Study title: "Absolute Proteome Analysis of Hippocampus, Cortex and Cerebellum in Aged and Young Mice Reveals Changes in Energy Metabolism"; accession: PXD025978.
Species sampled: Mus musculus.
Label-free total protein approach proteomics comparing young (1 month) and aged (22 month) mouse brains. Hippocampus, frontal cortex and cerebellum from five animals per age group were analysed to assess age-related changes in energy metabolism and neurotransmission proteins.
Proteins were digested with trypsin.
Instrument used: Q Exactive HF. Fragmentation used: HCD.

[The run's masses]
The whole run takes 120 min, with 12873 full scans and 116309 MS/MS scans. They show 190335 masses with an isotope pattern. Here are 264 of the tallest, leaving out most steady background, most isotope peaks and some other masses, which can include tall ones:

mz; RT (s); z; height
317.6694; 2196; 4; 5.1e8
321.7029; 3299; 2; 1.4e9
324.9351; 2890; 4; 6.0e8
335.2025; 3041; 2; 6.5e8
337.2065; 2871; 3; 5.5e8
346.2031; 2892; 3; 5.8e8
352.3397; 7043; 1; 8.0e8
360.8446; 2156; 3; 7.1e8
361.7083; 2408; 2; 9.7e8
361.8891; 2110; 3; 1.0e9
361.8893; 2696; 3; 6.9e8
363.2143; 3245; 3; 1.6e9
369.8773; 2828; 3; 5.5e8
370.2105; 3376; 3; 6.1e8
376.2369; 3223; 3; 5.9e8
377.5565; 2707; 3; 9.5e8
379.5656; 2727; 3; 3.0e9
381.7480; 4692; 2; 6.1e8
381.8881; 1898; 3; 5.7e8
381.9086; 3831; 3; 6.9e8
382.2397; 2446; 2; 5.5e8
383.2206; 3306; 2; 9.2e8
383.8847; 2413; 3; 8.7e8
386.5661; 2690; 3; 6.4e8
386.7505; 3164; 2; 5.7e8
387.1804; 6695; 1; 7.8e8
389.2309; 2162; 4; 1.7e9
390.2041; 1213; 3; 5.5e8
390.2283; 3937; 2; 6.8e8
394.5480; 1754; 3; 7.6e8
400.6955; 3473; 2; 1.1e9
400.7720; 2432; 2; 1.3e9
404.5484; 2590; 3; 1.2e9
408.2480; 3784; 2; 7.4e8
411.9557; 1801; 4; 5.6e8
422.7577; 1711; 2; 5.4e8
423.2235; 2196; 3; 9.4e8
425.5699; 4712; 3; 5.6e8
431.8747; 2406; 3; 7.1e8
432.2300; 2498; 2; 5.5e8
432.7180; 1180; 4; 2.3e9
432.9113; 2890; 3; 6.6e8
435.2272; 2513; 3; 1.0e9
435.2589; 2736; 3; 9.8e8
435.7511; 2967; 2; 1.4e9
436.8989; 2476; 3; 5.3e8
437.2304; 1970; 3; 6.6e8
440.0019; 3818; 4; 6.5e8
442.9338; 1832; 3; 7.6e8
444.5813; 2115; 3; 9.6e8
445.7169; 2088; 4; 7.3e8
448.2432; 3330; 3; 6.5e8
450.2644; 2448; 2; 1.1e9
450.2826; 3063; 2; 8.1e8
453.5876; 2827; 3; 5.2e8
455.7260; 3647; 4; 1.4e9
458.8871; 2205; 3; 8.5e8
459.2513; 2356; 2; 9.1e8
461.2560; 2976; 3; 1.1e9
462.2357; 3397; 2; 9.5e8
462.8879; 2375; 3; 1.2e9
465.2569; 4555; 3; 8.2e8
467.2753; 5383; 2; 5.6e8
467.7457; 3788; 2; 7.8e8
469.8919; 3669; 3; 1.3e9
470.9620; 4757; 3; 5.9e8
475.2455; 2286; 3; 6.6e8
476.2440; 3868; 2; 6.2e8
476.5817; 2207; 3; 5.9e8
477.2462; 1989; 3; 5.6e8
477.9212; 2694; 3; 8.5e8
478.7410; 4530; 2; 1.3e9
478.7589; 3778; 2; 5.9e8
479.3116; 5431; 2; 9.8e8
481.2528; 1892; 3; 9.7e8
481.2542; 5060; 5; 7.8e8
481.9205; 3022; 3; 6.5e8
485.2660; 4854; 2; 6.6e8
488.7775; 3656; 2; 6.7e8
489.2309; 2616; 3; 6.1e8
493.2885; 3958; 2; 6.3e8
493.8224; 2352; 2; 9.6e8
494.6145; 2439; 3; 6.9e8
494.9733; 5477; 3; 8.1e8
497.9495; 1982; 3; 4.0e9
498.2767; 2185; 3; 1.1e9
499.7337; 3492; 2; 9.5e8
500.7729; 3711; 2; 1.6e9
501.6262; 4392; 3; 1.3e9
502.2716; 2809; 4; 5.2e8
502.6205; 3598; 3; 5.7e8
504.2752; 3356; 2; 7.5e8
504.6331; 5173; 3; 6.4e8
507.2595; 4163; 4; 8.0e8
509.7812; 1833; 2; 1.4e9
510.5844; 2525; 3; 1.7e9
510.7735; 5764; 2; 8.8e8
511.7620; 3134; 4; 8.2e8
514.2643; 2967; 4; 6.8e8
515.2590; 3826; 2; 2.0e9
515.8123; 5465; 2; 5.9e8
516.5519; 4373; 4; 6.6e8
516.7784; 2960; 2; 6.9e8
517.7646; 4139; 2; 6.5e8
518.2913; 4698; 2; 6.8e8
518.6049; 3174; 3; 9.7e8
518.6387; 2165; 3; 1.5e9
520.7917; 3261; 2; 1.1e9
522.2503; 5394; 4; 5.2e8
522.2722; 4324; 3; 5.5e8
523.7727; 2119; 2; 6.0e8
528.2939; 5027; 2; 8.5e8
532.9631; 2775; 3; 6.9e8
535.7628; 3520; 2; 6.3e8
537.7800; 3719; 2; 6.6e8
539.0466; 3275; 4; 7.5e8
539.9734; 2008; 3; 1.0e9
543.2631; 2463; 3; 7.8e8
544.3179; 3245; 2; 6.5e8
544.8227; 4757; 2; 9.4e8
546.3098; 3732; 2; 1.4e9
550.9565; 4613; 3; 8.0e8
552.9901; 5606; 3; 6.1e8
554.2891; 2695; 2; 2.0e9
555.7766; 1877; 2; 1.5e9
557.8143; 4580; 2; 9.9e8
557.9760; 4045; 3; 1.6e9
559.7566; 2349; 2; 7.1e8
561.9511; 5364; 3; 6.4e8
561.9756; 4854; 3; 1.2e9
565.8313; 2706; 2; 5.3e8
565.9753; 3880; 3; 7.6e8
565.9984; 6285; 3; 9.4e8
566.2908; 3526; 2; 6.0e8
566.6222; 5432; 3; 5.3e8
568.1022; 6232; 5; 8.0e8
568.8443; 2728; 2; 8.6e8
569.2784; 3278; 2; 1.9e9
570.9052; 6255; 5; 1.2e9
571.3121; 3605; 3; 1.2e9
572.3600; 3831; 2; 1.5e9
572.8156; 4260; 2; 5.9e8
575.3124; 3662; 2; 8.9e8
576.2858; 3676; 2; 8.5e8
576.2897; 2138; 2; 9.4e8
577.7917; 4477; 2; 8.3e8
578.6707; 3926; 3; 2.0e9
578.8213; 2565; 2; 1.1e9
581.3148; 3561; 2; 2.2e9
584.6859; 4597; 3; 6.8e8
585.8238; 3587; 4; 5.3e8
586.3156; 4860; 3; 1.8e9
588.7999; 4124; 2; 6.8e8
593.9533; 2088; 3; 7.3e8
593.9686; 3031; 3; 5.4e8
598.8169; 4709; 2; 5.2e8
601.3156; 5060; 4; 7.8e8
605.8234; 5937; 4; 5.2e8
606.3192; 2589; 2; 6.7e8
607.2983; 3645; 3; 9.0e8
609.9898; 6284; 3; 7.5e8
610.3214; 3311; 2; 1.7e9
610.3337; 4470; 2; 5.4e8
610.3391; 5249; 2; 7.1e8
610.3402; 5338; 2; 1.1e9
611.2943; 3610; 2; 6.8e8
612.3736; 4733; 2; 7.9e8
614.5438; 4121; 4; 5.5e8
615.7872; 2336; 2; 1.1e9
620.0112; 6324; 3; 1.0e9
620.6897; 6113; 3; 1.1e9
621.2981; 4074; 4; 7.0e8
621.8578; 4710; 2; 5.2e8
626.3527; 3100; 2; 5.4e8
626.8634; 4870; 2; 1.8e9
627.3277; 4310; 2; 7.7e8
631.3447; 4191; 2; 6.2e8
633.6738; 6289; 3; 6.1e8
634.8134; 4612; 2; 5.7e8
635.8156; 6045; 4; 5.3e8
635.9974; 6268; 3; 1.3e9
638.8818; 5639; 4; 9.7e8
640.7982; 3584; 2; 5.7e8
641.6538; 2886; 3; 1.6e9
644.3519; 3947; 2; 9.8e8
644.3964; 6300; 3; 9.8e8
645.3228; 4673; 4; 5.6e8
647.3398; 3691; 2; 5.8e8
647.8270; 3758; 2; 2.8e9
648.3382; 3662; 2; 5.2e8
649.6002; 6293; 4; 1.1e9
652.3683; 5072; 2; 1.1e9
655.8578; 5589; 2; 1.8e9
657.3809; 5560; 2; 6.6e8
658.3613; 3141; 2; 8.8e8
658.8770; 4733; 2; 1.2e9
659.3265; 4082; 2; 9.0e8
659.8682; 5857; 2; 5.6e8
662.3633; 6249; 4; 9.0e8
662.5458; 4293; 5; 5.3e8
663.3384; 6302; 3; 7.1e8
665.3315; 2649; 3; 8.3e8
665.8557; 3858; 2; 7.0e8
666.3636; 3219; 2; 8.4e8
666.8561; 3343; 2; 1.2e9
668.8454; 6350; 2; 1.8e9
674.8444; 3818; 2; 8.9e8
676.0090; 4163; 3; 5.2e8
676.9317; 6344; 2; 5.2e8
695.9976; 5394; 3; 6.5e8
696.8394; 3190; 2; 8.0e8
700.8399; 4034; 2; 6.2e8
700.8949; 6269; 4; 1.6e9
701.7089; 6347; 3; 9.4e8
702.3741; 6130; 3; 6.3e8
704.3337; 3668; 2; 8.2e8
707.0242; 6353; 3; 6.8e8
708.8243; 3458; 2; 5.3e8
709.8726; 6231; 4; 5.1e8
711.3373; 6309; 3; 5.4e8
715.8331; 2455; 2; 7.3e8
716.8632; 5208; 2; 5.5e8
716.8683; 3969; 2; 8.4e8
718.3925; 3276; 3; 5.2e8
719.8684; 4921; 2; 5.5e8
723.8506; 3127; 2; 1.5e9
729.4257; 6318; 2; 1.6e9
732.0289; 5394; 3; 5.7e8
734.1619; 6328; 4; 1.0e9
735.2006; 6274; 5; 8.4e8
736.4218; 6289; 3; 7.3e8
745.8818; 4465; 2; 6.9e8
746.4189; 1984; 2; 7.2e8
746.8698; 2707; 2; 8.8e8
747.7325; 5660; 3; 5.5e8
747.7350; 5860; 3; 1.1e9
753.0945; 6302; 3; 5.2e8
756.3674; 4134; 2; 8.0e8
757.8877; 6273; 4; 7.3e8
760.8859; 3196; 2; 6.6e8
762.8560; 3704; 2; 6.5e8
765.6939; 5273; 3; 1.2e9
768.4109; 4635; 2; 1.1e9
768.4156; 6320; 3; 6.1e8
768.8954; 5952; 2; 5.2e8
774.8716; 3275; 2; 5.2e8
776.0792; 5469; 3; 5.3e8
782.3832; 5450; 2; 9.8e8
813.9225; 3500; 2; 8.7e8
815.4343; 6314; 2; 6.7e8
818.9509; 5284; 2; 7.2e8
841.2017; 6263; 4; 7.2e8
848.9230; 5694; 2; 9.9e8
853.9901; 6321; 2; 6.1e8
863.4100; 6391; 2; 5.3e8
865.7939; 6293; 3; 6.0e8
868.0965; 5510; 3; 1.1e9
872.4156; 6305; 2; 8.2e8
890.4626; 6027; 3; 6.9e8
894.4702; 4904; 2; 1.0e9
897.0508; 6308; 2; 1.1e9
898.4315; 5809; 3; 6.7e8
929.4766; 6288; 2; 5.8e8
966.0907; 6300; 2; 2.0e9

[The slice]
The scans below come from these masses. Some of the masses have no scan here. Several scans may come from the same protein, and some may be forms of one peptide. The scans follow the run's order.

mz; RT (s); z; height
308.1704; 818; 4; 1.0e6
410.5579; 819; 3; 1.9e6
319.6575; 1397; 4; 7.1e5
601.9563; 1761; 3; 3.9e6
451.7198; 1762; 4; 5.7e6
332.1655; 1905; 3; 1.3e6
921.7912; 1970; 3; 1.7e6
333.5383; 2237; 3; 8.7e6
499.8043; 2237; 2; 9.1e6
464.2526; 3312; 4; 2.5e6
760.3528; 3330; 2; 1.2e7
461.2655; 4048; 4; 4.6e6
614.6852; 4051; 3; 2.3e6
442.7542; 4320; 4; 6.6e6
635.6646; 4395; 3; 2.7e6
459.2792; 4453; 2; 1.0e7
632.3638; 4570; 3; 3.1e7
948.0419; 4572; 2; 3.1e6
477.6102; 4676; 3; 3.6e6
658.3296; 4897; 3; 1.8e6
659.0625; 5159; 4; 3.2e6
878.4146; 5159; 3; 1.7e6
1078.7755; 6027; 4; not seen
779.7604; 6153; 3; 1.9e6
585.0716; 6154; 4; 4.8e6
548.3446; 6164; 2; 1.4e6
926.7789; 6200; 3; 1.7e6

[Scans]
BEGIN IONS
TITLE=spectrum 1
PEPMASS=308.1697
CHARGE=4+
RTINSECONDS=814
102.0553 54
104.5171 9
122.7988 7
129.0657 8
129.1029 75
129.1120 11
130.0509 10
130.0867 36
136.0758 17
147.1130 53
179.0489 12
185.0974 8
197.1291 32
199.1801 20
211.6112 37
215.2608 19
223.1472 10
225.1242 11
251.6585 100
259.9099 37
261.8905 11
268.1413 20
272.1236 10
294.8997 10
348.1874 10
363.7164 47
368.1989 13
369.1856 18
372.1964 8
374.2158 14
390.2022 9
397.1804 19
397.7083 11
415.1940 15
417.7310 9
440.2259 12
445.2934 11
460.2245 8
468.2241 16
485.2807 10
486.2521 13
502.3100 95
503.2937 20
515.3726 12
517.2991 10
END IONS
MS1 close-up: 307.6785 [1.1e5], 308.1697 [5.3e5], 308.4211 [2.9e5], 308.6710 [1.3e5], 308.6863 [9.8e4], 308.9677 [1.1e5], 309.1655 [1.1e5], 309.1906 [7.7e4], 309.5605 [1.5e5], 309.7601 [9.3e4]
Candidate: EREAELGARAK [90%]
Peak identities: 251.6585 = y5++ | 502.3100 = y5 | 129.1029 = y1-H2O | 102.0553 = a1 | 147.1130 = y1 | 363.7164 = y7-H2O++ | 130.0867 = y1-NH3 | 268.1413 = b2-H2O | 397.1804 = b3-H2O | 468.2241 = b4-H2O | 415.1940 = b3 | 445.2934 = y4 | 129.1120 = imm. R | 485.2807 = y5-NH3 | 223.1472 = y4++ | 129.0657 = int GA

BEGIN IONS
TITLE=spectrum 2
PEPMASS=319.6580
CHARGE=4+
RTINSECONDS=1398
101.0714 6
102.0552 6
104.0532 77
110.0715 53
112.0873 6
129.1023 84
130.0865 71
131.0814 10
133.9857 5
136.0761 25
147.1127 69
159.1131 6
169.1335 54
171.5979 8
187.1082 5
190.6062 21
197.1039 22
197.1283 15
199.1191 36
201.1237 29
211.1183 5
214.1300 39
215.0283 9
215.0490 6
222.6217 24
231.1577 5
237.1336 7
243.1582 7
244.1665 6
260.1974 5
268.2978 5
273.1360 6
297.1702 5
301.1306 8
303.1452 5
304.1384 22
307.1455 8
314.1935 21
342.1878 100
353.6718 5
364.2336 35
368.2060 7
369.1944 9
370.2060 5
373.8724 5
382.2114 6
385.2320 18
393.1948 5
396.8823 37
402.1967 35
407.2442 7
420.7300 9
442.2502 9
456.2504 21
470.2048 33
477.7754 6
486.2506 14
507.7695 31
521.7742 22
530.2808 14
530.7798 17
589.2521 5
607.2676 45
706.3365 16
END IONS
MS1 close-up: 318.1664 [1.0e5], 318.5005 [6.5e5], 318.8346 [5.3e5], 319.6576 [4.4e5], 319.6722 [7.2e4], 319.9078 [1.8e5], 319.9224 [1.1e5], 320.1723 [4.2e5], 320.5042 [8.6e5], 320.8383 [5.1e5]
Candidate: GRQMPVHYGCK [99%]
Peak identities: 342.1878 = b3 | 129.1023 = y1-H2O | 104.0532 = imm. M | 130.0865 = y1-NH3 | 147.1127 = y1 | 169.1335 = int PV-CO | 110.0715 = imm. H | 607.2676 = y5 | 214.1300 = b2 | 402.1967 = y7++ | 470.2048 = y4 | 136.0761 = imm. Y | 197.1039 = b2-NH3 | 304.1384 = y5++ | 314.1935 = a3 | 706.3365 = y6 | 197.1283 = int PV | 301.1306 = int HY | 307.1455 = y3 | 171.5979 = b3++ | 237.1336 = int VH | 112.0873 = imm. R-NH3 | 273.1360 = int HY-CO | 101.0714 = imm. Q | 353.6718 = y6++

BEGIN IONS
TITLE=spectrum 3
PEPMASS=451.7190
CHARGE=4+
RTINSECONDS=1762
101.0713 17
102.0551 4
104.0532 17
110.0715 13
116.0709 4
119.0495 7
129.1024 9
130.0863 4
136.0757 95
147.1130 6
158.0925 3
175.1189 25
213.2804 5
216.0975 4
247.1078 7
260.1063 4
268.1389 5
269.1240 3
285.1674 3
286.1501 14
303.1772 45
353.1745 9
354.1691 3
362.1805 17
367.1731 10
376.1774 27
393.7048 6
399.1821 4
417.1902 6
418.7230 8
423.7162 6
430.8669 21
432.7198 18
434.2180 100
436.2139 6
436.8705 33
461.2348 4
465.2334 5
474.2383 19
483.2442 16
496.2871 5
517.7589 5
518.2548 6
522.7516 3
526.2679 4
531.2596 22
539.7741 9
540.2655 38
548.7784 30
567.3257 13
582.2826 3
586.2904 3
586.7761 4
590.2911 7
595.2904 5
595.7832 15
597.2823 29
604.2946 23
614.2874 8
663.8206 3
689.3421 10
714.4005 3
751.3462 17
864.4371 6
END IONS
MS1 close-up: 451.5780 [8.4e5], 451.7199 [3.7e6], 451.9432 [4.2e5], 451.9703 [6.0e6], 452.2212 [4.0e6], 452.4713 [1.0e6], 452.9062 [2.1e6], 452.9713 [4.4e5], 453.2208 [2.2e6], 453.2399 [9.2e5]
Candidate: EERQAHLTNQYMQR [99%]
Peak identities: 434.2180 = y3 | 136.0757 = imm. Y | 303.1772 = y2 | 540.2655 = b9++ | 597.2823 = y4 | 376.1774 = b6++ | 175.1189 = y1 | 604.2946 = b10++ | 531.2596 = b9-H2O++ | 474.2383 = b8-H2O++ | 432.7198 = b7++ | 104.0532 = imm. M | 751.3462 = b6 | 101.0713 = imm. Q | 483.2442 = b8++ | 286.1501 = y2-NH3 | 110.0715 = imm. H | 367.1731 = b6-H2O++ | 614.2874 = b5 | 518.2548 = y8-H2O++ | 417.1902 = y3-NH3 | 864.4371 = b7 | 423.7162 = b7-H2O++ | 595.2904 = b10-H2O++ | 102.0551 = a1 | 260.1063 = int MQ | 216.0975 = int TN | 158.0925 = y1-NH3 | 285.1674 = y2-H2O | 586.2904 = a5

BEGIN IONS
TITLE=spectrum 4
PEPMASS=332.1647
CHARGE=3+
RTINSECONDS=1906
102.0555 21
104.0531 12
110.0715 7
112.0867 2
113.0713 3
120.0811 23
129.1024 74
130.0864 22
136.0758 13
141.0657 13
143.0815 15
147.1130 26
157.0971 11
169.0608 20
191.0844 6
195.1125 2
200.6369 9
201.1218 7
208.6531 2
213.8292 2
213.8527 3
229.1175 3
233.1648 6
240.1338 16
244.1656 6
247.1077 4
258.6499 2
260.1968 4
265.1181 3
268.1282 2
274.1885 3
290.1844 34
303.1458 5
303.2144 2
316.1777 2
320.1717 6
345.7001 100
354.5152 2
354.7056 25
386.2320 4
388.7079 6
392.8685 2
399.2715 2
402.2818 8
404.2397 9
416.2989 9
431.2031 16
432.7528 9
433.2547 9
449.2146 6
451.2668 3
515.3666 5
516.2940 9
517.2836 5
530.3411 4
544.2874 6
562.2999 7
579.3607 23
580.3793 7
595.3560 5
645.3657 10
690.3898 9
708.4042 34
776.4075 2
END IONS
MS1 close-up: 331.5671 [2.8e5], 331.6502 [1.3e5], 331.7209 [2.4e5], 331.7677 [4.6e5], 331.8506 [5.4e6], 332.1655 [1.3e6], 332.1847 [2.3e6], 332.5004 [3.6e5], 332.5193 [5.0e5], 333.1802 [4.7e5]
Candidate: SMMDNIRK [90%]
Peak identities: 129.1024 = y1-H2O | 147.1130 = y1 | 130.0864 = y1-NH3 | 104.0531 = imm. M | 645.3657 = y5 | 416.2989 = y3 | 388.7079 = y6++ | 191.0844 = a2 | 530.3411 = y4 | 399.2715 = y3-NH3 | 303.2144 = y2 | 112.0867 = imm. R-NH3 | 208.6531 = y3++ | 776.4075 = y6

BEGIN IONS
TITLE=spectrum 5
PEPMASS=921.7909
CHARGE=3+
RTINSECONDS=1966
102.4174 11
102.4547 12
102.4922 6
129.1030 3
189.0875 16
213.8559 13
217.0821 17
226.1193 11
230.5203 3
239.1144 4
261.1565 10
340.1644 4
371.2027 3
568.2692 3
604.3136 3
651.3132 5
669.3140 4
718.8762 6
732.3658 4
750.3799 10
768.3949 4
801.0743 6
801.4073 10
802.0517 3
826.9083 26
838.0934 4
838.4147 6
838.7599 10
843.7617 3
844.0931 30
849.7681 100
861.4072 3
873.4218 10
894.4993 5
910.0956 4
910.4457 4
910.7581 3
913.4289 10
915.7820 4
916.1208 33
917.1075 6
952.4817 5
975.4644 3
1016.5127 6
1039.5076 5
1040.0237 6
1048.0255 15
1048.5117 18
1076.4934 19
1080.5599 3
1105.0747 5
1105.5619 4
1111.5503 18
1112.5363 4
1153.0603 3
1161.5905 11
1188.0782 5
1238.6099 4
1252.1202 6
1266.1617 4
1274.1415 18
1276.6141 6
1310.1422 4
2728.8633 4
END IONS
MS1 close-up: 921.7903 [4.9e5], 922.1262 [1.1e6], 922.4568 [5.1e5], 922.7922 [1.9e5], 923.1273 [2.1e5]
Candidate: SEPQNLGGAAGRSRGVDLHEQSQQNK [90%]
Peak identities: 849.7681 = y24+++ | 916.1208 = precursor-NH3+++ | 826.9083 = b17++ | 1111.5503 = y9 | 1274.1415 = y24++ | 217.0821 = b2 | 189.0875 = a2 | 1048.0255 = y20++ | 1161.5905 = y22++ | 261.1565 = y2 | 1016.5127 = b20++ | 651.3132 = b6-H2O | 1039.5076 = y20-NH3++ | 1188.0782 = b23++ | 732.3658 = y6 | 915.7820 = precursor-H2O+++ | 340.1644 = int PQN | 371.2027 = y3-H2O | 861.4072 = y7 | 129.1030 = y1-H2O

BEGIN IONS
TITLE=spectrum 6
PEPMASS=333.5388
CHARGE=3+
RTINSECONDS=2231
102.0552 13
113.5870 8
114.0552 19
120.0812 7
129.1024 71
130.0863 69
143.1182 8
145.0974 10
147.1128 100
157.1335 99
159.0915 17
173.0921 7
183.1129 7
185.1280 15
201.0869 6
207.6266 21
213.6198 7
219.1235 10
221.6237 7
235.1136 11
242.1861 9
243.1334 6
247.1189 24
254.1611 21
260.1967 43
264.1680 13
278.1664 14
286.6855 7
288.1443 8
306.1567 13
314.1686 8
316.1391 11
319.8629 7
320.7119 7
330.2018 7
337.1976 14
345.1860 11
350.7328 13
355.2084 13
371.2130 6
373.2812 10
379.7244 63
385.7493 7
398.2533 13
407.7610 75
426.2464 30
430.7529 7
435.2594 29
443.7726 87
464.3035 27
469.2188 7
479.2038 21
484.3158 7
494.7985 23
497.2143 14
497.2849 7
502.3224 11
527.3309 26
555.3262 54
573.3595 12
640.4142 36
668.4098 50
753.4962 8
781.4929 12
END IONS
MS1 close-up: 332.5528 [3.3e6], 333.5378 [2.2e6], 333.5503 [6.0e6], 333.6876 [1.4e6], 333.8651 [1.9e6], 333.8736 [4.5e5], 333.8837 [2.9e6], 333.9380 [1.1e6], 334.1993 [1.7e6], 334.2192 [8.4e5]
Candidate: RPTAAELLK [99%]
Peak identities: 147.1128 = y1 | 129.1024 = y1-H2O | 130.0863 = y1-NH3 | 260.1967 = y2 | 426.2464 = b4 | 254.1611 = b2 | 337.1976 = b3-H2O | 102.0552 = imm. E | 355.2084 = b3 | 398.2533 = a4 | 573.3595 = y5 | 502.3224 = y4 | 373.2812 = y3 | 242.1861 = y2-H2O | 314.1686 = int AEL | 497.2849 = b5 | 484.3158 = y4-H2O

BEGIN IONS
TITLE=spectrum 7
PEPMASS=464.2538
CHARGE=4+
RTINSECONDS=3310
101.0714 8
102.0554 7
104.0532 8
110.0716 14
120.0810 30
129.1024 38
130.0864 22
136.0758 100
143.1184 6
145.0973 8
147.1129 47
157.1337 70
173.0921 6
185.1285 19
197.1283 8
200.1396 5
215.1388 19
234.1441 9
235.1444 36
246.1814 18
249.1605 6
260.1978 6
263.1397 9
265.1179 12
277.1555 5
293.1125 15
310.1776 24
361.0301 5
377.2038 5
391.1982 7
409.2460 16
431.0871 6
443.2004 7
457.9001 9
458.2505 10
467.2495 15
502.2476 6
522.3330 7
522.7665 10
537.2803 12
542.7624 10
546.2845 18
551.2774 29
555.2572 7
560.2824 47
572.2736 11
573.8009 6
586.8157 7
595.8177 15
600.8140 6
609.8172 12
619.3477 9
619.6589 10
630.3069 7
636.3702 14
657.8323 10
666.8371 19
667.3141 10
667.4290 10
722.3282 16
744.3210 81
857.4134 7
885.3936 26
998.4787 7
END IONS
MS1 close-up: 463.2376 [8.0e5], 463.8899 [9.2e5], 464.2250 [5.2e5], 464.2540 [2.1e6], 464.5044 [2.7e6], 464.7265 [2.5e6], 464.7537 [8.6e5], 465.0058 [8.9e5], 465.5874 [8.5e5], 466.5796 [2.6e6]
Candidate: QDRITRYQ[+0.9840]GVNLYVK [80%] or Q[+0.9840]DRITRYQGVNLYVK [15%]
Peak identities under the best match: 136.0758 = imm. Y | 560.2824 = b9++ | 147.1129 = y1 | 129.1024 = y1-H2O | 235.1444 = int YV-CO | 551.2774 = b9-H2O++ | 310.1776 = y5-NH3++ | 130.0864 = y1-NH3 | 666.8371 = b11++ | 215.1388 = int IT | 246.1814 = y2 | 409.2460 = y3 | 293.1125 = int YQ[+0.9840] | 467.2495 = b7++ | 636.3702 = y5 | 265.1179 = int YQ[+0.9840]-CO | 609.8172 = b10++ | 522.7665 = b8-H2O++ | 657.8323 = b11-H2O++ | 619.3477 = y5-NH3 | 263.1397 = int YV | 101.0714 = a1 | 197.1283 = int IT-H2O | 391.1982 = int NLY | 522.3330 = y4 | 249.1605 = int LY-CO | 600.8140 = b10-H2O++ | 277.1555 = int LY | 377.2038 = b6-NH3++

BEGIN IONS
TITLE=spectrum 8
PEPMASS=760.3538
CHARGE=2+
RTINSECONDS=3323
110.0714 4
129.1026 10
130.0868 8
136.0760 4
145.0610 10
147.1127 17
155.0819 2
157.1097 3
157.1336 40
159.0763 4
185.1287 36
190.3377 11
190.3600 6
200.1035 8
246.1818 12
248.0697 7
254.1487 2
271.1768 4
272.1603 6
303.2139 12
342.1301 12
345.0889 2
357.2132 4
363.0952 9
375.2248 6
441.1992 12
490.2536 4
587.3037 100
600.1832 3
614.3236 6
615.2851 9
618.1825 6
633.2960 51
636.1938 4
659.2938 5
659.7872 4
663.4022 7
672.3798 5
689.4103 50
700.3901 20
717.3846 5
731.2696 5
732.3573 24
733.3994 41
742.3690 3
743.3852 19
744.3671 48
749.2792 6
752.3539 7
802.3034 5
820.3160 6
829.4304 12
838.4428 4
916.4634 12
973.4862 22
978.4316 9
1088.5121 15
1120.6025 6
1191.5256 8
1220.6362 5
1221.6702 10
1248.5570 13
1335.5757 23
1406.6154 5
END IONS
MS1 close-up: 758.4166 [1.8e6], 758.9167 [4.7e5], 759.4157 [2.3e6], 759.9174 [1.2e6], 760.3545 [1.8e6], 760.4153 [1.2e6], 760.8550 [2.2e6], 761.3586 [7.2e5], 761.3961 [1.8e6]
Candidate: LASGCDGSEIPDEVK [99%]
Peak identities: 587.3037 = y5 | 157.1336 = a2 | 185.1287 = b2 | 1335.5757 = y13 | 973.4862 = y9 | 700.3901 = y6 | 147.1127 = y1 | 1088.5121 = y10 | 916.4634 = y8 | 342.1301 = int PDE | 246.1818 = y2 | 441.1992 = int PDEV | 829.4304 = y7 | 129.1026 = y1-H2O | 145.0610 = int SG | 363.0952 = int SGCD | 1191.5256 = y11 | 130.0868 = y1-NH3 | 248.0697 = int SGC | 375.2248 = y3 | 272.1603 = b3 | 820.3160 = b9 | 802.3034 = b9-H2O | 1406.6154 = y14 | 490.2536 = y4 | 159.0763 = int AS | 357.2132 = y3-H2O | 254.1487 = b3-H2O

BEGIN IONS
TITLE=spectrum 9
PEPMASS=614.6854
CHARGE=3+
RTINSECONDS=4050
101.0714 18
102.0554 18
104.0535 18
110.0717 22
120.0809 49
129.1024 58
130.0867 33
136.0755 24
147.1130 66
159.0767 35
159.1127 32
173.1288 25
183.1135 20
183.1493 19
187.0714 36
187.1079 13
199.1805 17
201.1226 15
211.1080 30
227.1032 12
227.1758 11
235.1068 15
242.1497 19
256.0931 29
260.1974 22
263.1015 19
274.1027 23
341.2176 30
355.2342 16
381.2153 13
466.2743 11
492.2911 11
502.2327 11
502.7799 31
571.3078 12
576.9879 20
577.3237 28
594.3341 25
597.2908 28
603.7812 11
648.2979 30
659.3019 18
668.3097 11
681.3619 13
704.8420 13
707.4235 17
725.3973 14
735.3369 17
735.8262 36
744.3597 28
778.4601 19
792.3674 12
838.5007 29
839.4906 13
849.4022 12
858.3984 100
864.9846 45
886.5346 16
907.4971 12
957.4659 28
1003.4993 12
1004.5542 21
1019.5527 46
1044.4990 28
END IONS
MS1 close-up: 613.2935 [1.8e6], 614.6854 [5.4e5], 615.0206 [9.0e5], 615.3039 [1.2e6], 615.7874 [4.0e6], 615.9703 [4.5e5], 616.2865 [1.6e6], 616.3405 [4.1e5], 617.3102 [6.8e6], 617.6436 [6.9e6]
Candidate: IPIRWTAPEAIQYRK [99%]
Peak identities: 147.1130 = y1 | 129.1024 = y1-H2O | 864.9846 = y14++ | 130.0867 = y1-NH3 | 502.7799 = y8++ | 838.5007 = b7 | 577.3237 = y14+++ isotope | 594.3341 = y4 | 136.0755 = imm. Y | 1004.5542 = y8 | 576.9879 = y14+++ | 183.1493 = a2 | 778.4601 = y6 | 101.0714 = imm. Q | 102.0554 = imm. E | 707.4235 = y5 | 381.2153 = y6-NH3++ | 907.4971 = y7 | 466.2743 = y3

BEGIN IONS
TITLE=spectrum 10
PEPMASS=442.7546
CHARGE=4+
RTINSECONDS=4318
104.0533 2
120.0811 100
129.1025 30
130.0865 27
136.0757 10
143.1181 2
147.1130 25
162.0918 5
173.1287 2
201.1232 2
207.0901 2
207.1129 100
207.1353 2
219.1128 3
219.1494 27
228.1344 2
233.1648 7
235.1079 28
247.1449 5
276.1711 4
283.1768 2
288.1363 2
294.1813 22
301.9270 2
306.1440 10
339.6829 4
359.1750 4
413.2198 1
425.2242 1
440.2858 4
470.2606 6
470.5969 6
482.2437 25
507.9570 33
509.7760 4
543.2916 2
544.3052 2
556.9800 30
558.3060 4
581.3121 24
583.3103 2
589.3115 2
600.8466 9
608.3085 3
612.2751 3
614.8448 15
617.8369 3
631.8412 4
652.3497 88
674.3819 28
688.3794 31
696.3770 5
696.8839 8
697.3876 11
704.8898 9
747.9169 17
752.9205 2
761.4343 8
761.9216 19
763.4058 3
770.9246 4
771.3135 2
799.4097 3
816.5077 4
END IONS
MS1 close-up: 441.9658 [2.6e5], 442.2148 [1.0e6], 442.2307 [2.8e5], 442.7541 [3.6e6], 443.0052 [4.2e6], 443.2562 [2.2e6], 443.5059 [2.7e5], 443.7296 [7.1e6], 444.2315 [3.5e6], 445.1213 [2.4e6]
Candidate: VFLGRDTYGVRPLFK [99%]
Peak identities: 120.0811 = imm. F | 507.9570 = y13+++ | 688.3794 = b6 | 129.1025 = y1-H2O | 556.9800 = y14+++ | 130.0865 = y1-NH3 | 219.1494 = a2 | 147.1130 = y1 | 294.1813 = y2 | 697.3876 = y12-NH3++ 2nd isotope | 136.0757 = imm. Y | 704.8898 = y12++ | 696.8839 = y12-NH3++ isotope | 761.4343 = y13++ | 470.5969 = y12+++ isotope | 470.2606 = y12+++ | 247.1449 = b2 | 696.3770 = y12-NH3++ | 816.5077 = y7 | 276.1711 = y2-H2O | 752.9205 = y13-NH3++
Looks chimeric with: SFAVGMFK, charge 2, m/z 443.73; its peaks: 235.1079 = b2 | 306.1440 = b3 | 425.2242 = y3 | 482.2437 = y4 | 581.3121 = y5 | 652.3497 = y6

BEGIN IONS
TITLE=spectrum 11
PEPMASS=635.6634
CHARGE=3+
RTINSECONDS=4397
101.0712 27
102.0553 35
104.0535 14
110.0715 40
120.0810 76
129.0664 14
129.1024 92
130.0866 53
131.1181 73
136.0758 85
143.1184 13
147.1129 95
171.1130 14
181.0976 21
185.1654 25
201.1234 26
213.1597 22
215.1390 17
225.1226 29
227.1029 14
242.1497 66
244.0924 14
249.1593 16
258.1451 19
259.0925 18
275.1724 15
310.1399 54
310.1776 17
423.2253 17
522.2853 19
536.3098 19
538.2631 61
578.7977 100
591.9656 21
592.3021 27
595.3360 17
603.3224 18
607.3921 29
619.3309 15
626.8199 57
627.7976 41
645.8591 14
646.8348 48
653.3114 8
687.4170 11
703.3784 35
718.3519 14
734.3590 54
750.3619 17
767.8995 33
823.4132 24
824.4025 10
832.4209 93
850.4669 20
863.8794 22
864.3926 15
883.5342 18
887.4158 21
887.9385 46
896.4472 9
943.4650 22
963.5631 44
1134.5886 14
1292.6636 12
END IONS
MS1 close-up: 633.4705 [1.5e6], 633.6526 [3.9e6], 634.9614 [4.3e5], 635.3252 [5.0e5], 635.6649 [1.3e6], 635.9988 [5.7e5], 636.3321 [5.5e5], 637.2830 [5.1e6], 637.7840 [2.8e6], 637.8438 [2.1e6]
Candidate: LQEELSAATDRICSLQK [99%]
Peak identities: 147.1129 = y1 | 832.4209 = y15++ | 129.1024 = y1-H2O | 242.1497 = b2 | 130.0866 = y1-NH3 | 646.8348 = y12++ | 887.9385 = y16-NH3++ | 703.3784 = y13++ | 102.0553 = imm. E | 767.8995 = y14++ | 225.1226 = b2-NH3 | 101.0712 = imm. Q | 823.4132 = y15-H2O++ | 943.4650 = b9 | 258.1451 = y2-NH3 | 603.3224 = y11++ | 750.3619 = b14-H2O++ | 275.1724 = y2 | 1134.5886 = y10 | 1292.6636 = y12 | 896.4472 = y16++

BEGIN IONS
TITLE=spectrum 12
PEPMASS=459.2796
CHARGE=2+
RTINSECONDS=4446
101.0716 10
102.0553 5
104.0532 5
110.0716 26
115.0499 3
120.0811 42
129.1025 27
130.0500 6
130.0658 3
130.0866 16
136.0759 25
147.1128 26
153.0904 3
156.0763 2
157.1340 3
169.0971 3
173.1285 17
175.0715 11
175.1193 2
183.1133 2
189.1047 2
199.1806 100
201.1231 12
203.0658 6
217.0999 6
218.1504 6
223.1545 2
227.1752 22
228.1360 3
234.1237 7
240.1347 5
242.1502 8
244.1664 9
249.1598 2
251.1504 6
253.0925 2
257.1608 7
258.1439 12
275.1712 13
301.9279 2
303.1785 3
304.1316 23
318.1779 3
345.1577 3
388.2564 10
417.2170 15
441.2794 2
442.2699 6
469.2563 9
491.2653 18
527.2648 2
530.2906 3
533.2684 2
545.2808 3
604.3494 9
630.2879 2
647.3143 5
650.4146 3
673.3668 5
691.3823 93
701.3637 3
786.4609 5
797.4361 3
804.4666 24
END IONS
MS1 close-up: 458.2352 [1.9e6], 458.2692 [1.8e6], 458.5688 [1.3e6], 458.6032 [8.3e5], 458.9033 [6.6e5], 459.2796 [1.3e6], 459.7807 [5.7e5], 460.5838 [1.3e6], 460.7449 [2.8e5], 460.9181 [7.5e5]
Candidate: LLSLCLQK [99%]
Peak identities: 199.1806 = a2 | 691.3823 = y6 | 129.1025 = y1-H2O | 147.1128 = y1 | 804.4666 = y7 | 304.1316 = int SLC | 227.1752 = b2 | 491.2653 = y4 | 173.1285 = int LS-CO | 130.0866 = y1-NH3 | 417.2170 = int LSLC | 275.1712 = y2 | 201.1231 = int LS | 258.1439 = y2-NH3 | 388.2564 = y3 | 101.0716 = imm. Q | 604.3494 = y5 | 242.1502 = int LQ | 257.1608 = y2-H2O | 217.0999 = int LC | 673.3668 = y6-H2O | 786.4609 = y7-H2O | 345.1577 = int CLQ | 189.1047 = int LC-CO | 183.1133 = int LS-H2O

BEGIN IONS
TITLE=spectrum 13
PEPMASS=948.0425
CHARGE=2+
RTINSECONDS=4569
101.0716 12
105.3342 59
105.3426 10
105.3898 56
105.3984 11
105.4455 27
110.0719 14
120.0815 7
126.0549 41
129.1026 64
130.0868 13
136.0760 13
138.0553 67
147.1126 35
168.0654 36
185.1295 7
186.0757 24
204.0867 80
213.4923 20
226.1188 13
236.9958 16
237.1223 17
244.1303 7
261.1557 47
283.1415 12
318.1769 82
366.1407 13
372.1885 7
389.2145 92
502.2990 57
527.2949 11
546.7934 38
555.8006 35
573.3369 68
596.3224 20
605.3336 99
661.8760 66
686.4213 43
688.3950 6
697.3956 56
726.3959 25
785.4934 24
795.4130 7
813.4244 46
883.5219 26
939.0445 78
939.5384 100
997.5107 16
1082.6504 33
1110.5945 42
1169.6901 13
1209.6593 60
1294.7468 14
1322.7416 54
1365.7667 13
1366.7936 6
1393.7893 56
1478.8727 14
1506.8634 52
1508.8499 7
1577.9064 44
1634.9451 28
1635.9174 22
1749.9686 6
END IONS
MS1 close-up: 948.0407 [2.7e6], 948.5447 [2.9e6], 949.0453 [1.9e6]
Candidate: ELQRQASPSIVIALAGNK [99%]
Peak identities: 939.5384 = precursor-NH3++ | 605.3336 = b11++ | 389.2145 = y4 | 318.1769 = y3 | 939.0445 = precursor-H2O++ | 573.3369 = y6 | 661.8760 = b12++ | 129.1026 = y1-H2O | 1209.6593 = b11 | 502.2990 = y5 | 697.3956 = b13++ | 1393.7893 = b13 | 1322.7416 = b12 | 1506.8634 = b14 | 261.1557 = y2 | 813.4244 = b7 | 1577.9064 = b15 | 686.4213 = y7 | 1110.5945 = b10 | 546.7934 = b10-H2O++ | 147.1126 = y1 | 555.8006 = b10++ | 1082.6504 = y11 | 1634.9451 = b16 | 883.5219 = y17++ | 726.3959 = b6 | 785.4934 = y8 | 1635.9174 = y16-NH3 | 596.3224 = b11-H2O++ | 997.5107 = b9 | 1478.8727 = a14 | 1294.7468 = a12 | 130.0868 = y1-NH3 | 1169.6901 = y12 | 101.0716 = imm. Q | 527.2949 = b4 | 795.4130 = b7-H2O | 372.1885 = y4-NH3 | 185.1295 = int IA | 244.1303 = y2-NH3 | 688.3950 = b13-H2O++

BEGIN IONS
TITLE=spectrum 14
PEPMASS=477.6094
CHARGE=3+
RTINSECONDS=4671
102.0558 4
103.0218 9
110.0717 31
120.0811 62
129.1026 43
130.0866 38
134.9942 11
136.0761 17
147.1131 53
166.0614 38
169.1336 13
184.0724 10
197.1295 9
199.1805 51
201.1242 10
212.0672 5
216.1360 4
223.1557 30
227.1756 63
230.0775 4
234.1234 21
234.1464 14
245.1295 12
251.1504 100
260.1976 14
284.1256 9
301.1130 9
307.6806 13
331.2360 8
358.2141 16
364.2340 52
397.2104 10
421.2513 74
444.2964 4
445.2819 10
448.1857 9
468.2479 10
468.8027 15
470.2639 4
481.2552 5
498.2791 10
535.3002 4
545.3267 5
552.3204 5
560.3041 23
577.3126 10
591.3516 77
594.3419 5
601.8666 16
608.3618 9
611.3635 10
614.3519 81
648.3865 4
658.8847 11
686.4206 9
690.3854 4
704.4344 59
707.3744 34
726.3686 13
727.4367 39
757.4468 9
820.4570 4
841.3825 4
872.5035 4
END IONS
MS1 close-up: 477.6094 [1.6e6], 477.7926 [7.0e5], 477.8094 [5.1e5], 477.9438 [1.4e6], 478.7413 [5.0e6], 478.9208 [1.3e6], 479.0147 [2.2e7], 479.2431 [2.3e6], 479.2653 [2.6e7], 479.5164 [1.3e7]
Candidate: NNLRILFDNAIK [99%]
Peak identities: 120.0811 = imm. F | 147.1131 = y1 | 129.1026 = y1-H2O | 130.0866 = y1-NH3 | 707.3744 = y6 | 560.3041 = y5 | 601.8666 = y10++ | 260.1976 = y2 | 658.8847 = y11++ | 611.3635 = b5 | 498.2791 = b4 | 445.2819 = y4 | 577.3126 = b10-H2O++ | 448.1857 = int FDNA | 301.1130 = int DNA | 331.2360 = y3 | 594.3419 = b5-NH3 | 545.3267 = y9++ | 212.0672 = b2-NH3 | 481.2552 = b4-NH3 | 820.4570 = y7

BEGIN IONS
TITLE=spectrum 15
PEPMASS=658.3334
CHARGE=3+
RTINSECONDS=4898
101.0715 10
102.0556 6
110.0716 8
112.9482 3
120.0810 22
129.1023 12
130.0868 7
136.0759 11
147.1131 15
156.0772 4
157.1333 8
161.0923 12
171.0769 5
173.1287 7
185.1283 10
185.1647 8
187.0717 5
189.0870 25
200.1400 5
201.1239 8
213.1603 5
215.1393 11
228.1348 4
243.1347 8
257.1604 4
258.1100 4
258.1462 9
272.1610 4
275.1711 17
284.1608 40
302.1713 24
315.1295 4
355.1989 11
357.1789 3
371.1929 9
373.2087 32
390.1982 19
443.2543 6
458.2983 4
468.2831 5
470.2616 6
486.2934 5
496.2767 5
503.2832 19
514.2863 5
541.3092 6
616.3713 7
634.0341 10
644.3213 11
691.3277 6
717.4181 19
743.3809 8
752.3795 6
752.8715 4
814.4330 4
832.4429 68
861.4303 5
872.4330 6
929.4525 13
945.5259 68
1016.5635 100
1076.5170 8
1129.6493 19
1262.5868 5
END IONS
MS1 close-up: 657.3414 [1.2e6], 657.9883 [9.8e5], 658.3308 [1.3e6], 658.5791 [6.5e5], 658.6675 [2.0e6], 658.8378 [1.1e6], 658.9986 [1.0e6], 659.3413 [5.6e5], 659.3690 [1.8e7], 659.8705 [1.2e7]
Candidate: IEQVIGAGEFGEVCSGHLK [99%]
Peak identities: 120.0810 = imm. F | 147.1131 = y1 | 929.4525 = y9 | 129.1023 = y1-H2O | 644.3213 = y6 | 215.1393 = a2 | 101.0715 = imm. Q | 371.1929 = b3 | 243.1347 = b2 | 1076.5170 = y10 | 110.0716 = imm. H | 743.3809 = y7 | 130.0868 = y1-NH3 | 872.4330 = y8 | 541.3092 = y5 | 102.0556 = imm. E | 470.2616 = b4 | 1262.5868 = y12

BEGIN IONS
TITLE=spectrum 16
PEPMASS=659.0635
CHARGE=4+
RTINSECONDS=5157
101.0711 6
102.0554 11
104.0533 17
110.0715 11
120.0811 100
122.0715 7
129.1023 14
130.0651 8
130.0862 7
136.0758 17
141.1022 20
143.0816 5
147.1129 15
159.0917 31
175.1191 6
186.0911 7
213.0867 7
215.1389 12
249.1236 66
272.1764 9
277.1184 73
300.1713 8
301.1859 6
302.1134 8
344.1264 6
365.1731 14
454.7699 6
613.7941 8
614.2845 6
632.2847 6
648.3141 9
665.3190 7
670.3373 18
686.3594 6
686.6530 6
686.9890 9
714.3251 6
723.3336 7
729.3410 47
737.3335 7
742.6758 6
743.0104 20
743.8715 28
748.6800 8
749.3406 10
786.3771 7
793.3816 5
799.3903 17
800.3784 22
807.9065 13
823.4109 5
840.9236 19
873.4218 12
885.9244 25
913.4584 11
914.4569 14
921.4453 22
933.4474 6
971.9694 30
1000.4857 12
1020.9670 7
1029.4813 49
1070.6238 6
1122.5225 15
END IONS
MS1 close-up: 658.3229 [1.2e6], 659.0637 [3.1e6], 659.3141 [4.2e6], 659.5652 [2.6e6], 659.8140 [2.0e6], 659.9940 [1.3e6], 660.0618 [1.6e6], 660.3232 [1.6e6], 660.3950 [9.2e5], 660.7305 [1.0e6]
Candidate: FEIWDTAGQERYHSLAPMYYR [99%]
Peak identities: 120.0811 = imm. F | 277.1184 = b2 | 249.1236 = a2 | 1029.4813 = y17++ | 729.3410 = y5 | 159.0917 = imm. W | 971.9694 = y16++ | 885.9244 = y14++ | 800.3784 = y6 | 921.4453 = y15++ | 136.0758 = imm. Y | 104.0533 = imm. M | 1122.5225 = y18++ | 365.1731 = y5++ | 1000.4857 = y8 | 110.0715 = imm. H | 102.0554 = imm. E | 913.4584 = y7 | 648.3141 = y16+++ | 272.1764 = int IW-CO | 686.9890 = y17+++ isotope | 748.6800 = y18+++ | 302.1134 = int WD | 300.1713 = int IW | 1020.9670 = y17-NH3++ | 786.3771 = y19+++ | 686.6530 = y17+++ | 101.0711 = imm. Q | 632.2847 = y4 | 175.1191 = y1 | 793.3816 = y12++

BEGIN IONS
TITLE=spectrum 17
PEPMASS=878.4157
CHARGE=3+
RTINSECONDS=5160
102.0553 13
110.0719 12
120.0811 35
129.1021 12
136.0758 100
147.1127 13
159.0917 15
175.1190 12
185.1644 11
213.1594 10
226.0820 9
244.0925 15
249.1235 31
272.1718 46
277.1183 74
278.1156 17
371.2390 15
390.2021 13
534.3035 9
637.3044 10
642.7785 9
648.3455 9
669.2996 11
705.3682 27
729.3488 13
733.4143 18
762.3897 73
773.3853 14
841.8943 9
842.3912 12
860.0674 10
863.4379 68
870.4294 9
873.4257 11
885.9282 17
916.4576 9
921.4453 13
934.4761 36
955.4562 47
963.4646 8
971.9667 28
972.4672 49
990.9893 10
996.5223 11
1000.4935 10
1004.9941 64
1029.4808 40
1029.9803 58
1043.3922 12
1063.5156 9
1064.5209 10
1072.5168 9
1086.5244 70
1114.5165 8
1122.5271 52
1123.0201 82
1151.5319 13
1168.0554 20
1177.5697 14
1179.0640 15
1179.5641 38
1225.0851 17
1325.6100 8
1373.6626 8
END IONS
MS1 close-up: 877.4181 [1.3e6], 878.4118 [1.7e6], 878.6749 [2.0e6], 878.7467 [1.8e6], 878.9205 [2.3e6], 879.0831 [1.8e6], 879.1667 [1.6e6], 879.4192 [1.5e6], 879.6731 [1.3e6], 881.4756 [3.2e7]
The same neutral mass as scan 16, at another charge and at about the same time. Recurring here: that scan's y1, y5, y8, y14++, y15++, y16++, y17++ and y18++.
Candidate: FEIWDTAGQERYHSLAPMYYR [90%]
Peak identities: 136.0758 = imm. Y | 1123.0201 = y18++ isotope | 277.1183 = b2 | 1029.9803 = y17++ isotope | 1122.5271 = y18++ | 972.4672 = y16++ isotope | 1029.4808 = y17++ | 1179.5641 = y19++ isotope | 120.0811 = imm. F | 249.1235 = a2 | 971.9667 = y16++ | 885.9282 = y14++ | 1179.0640 = y19++ | 159.0917 = imm. W | 729.3488 = y5 | 921.4453 = y15++ | 102.0553 = imm. E | 390.2021 = b3 | 175.1190 = y1 | 110.0719 = imm. H | 1000.4935 = y8 | 963.4646 = y16-NH3++

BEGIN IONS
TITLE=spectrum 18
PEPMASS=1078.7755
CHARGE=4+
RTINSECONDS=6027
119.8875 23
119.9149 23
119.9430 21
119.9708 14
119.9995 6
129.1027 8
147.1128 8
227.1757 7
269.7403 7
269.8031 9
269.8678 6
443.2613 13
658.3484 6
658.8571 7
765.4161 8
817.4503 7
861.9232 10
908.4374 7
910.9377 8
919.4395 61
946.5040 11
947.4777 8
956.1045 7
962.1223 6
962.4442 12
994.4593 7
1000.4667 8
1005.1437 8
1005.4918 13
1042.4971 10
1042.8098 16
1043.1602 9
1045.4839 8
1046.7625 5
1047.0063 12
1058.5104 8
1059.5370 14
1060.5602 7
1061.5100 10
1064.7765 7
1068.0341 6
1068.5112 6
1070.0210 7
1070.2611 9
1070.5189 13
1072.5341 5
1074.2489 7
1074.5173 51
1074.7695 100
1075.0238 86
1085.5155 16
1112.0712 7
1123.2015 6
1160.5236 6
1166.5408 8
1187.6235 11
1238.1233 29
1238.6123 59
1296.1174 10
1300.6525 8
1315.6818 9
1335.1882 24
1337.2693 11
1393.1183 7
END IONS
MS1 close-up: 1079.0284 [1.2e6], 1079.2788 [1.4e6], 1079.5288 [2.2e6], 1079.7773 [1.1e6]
Candidate: not identified

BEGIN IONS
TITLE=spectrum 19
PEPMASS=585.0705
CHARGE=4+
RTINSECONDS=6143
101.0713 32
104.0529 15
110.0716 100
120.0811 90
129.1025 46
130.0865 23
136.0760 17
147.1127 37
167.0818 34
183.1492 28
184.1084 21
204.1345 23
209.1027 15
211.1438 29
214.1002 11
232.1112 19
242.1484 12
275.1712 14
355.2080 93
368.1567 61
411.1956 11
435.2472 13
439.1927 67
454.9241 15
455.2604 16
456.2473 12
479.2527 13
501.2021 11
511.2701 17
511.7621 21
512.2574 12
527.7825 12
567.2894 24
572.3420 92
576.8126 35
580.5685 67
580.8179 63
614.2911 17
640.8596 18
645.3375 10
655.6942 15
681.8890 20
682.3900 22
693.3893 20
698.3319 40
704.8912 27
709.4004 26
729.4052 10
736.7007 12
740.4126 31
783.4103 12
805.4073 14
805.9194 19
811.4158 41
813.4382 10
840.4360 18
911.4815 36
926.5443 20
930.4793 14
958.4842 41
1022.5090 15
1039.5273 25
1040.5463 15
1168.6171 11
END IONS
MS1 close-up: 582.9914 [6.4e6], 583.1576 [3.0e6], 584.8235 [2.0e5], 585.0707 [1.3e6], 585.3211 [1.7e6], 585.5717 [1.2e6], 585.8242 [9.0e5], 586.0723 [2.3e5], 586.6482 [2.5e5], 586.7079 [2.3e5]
Candidate: QMLGERLFPLIQAMHPSLAGK [99%]
Peak identities: 110.0716 = imm. H | 355.2080 = y7++ | 572.3420 = y6 | 120.0811 = imm. F | 580.5685 = precursor-H2O++++ | 580.8179 = precursor-NH3++++ | 129.1025 = y1-H2O | 811.4158 = b7-NH3 | 958.4842 = b8-NH3 | 698.3319 = b6-NH3 | 147.1127 = y1 | 911.4815 = y9 | 576.8126 = y11++ | 101.0713 = a1 | 740.4126 = b13-H2O++ | 211.1438 = int PL | 183.1492 = int PL-CO | 704.8912 = b12-H2O++ | 709.4004 = y7 | 1039.5273 = y10 | 204.1345 = y2 | 130.0865 = y1-NH3 | 682.3900 = y13++ isotope | 511.7621 = y10-NH3++ | 681.8890 = y13++ | 693.3893 = y19+++ | 232.1112 = a2 | 805.9194 = b14-H2O++ | 840.4360 = y8 | 640.8596 = b11-H2O++ | 511.2701 = y10-H2O++ | 455.2604 = y13+++ isotope | 104.0529 = imm. M | 655.6942 = y18+++ | 454.9241 = y13+++ | 1022.5090 = y10-NH3 | 275.1712 = y3 | 479.2527 = b8-H2O++ | 456.2473 = y9++ | 527.7825 = b9-H2O++ | 242.1484 = int IQ | 1168.6171 = b10-NH3

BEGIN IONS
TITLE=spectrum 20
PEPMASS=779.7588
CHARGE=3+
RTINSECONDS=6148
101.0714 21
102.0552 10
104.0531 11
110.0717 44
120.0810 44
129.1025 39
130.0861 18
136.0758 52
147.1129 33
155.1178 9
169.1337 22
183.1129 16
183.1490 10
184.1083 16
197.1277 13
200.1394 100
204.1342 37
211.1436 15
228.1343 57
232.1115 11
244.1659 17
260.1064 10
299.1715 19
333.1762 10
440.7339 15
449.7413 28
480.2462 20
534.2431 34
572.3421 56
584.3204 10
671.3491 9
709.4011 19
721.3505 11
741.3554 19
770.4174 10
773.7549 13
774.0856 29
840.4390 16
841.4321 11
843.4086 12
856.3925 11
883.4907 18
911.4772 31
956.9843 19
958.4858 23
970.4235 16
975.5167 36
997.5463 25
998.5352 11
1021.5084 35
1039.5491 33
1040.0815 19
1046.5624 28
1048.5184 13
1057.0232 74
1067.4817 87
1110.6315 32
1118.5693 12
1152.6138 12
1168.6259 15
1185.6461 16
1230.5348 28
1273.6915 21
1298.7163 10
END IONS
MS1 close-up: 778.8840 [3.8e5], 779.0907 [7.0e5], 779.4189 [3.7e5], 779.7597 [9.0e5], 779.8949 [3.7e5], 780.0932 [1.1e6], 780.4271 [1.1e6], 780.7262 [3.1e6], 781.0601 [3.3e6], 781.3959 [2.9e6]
Same neutral mass as scan 19, in a different charge state and at about the same time. Shared peaks include that scan's y1, y2, y6, y7, y8 and y9.
Candidate: QMLGERLFPLIQAMHPSLAGK [99%]
Peak identities: 572.3421 = y6 | 120.0810 = imm. F | 110.0717 = imm. H | 129.1025 = y1-H2O | 204.1342 = y2 | 975.5167 = b8 | 147.1129 = y1 | 911.4772 = y9 | 774.0856 = precursor-NH3+++ | 958.4858 = b8-NH3 | 101.0714 = a1 | 709.4011 = y7 | 130.0861 = y1-NH3 | 840.4390 = y8 | 1185.6461 = b10 | 1168.6259 = b10-NH3 | 773.7549 = precursor-H2O+++ | 1152.6138 = y11 | 232.1115 = a2 | 104.0531 = imm. M | 584.3204 = b10-H2O++ | 1298.7163 = b11 | 260.1064 = b2 | 102.0552 = imm. E

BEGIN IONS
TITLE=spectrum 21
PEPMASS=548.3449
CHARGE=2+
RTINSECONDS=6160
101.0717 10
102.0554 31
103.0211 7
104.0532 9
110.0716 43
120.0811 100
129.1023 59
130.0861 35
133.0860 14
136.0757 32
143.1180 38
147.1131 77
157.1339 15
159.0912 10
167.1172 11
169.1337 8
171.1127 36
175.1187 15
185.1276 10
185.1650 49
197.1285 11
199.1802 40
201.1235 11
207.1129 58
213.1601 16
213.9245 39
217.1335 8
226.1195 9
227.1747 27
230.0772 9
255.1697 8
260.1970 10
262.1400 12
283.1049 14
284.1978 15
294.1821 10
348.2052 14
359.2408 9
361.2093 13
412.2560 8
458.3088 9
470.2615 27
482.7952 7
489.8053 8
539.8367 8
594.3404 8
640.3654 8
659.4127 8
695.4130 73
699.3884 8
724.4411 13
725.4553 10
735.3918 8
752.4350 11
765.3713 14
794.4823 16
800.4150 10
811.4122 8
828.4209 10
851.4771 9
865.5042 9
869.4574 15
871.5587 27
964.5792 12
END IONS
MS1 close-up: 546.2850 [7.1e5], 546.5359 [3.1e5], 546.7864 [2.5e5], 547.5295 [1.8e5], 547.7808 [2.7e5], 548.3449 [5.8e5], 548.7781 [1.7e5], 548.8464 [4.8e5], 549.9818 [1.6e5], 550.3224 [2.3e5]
Candidate: no confident match

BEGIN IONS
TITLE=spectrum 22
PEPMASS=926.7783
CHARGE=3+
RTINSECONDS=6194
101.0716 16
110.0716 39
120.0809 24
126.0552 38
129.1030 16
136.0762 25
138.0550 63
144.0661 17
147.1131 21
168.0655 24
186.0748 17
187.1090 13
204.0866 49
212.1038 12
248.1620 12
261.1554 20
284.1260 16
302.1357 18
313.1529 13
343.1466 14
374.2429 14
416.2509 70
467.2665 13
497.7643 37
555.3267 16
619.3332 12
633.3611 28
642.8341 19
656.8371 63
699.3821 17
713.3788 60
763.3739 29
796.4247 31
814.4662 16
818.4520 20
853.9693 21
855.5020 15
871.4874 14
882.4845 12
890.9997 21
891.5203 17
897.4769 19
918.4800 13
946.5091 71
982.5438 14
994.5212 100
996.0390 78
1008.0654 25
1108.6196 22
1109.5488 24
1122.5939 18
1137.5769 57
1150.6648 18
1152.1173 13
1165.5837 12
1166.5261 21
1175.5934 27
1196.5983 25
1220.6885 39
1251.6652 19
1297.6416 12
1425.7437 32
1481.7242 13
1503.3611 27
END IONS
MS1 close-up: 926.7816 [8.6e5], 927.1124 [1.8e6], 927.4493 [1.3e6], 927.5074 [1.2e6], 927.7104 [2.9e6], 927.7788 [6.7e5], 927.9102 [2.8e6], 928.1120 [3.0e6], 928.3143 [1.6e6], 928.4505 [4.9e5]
Candidate: VSDFGLSRFLEDDTSDPTYTSALGGK [99%]
Peak identities: 994.5212 = y10 | 497.7643 = y10++ | 796.4247 = y8 | 633.3611 = y7 | 1196.5983 = y12 | 136.0762 = imm. Y | 1109.5488 = y11 | 120.0809 = imm. F | 147.1131 = y1 | 261.1554 = y3 | 897.4769 = y9 | 1251.6652 = b11 | 302.1357 = b3 | 1122.5939 = b10 | 129.1030 = y1-H2O | 284.1260 = b3-H2O | 374.2429 = y4 | 187.1090 = b2 | 1481.7242 = b13 | 1165.5837 = y22++ | 1297.6416 = y13

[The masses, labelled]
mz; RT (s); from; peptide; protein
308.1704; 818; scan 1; EREAELGARAK; Pabpc1
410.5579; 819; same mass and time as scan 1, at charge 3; EREAELGARAK; Pabpc1
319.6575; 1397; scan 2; GRQMPVHYGCK; Bckdha
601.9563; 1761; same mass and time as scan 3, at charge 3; EERQAHLTNQYMQR; Pabpc1
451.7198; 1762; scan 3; EERQAHLTNQYMQR; Pabpc1
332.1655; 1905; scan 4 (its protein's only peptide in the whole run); SMMDNIRK; Smim18 (rests on one peptide)
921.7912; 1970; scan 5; SEPQNLGGAAGRSRGVDLHEQSQQNK; Rab5b
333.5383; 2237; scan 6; RPTAAELLK; Stk39
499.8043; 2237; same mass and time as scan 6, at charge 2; RPTAAELLK; Stk39
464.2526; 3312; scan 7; QDRITRYQ[+0.9840]GVNLYVK (site uncertain); Pabpc1
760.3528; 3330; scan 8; LASGCDGSEIPDEVK; Stk39
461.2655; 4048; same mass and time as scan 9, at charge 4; IPIRWTAPEAIQYRK; Ephb2
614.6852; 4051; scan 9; IPIRWTAPEAIQYRK; Ephb2
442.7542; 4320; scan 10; VFLGRDTYGVRPLFK; Asns
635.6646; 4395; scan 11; LQEELSAATDRICSLQK; Rufy1
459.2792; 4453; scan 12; LLSLCLQK; Stk39
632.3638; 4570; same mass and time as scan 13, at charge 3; ELQRQASPSIVIALAGNK; Rab5b
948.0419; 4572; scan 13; ELQRQASPSIVIALAGNK; Rab5b
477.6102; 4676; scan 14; NNLRILFDNAIK; Asns
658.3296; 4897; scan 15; IEQVIGAGEFGEVCSGHLK; Ephb2
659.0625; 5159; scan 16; FEIWDTAGQERYHSLAPMYYR; Rab5b (or a close relative)
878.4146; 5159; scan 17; FEIWDTAGQERYHSLAPMYYR; Rab5b (or a close relative)
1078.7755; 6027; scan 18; no label; -
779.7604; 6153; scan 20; QMLGERLFPLIQAMHPSLAGK; Pabpc1
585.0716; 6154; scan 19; QMLGERLFPLIQAMHPSLAGK; Pabpc1
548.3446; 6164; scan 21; no label; -
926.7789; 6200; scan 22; VSDFGLSRFLEDDTSDPTYTSALGGK; Ephb2

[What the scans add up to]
- Scans 1, 3, 7, 19 and 20: 4 peptides of Polyadenylate-binding protein 1 (Pabpc1, P29341). These scans cover residues 178-188, 285-299, 372-385 and 560-580 of its 636 residues.
- Scans 5, 13, 16 and 17: 3 peptides of Ras-related protein Rab-5B (Rab5b, P61021). These scans cover residues 71-91, 117-134 and 184-209 of its 215 residues. 1 of the peptides could also come from a close relative.
- Scans 6, 8 and 12: 3 peptides of STE20/SPS1-related proline-alanine-rich protein kinase (Stk39, Q9Z1W9). These scans cover residues 325-332, 337-345 and 532-546 of its 556 residues.
- Scans 9, 15 and 22: 3 peptides of Ephrin type-B receptor 2 (Ephb2, P54763). These scans cover residues 623-641 and 762-802 of its 986 residues.
- Scans 10 and 14: 2 peptides of Asparagine synthetase [glutamine-hydrolyzing] (Asns, Q61024). These scans cover residues 133-147 and 233-244 of its 561 residues.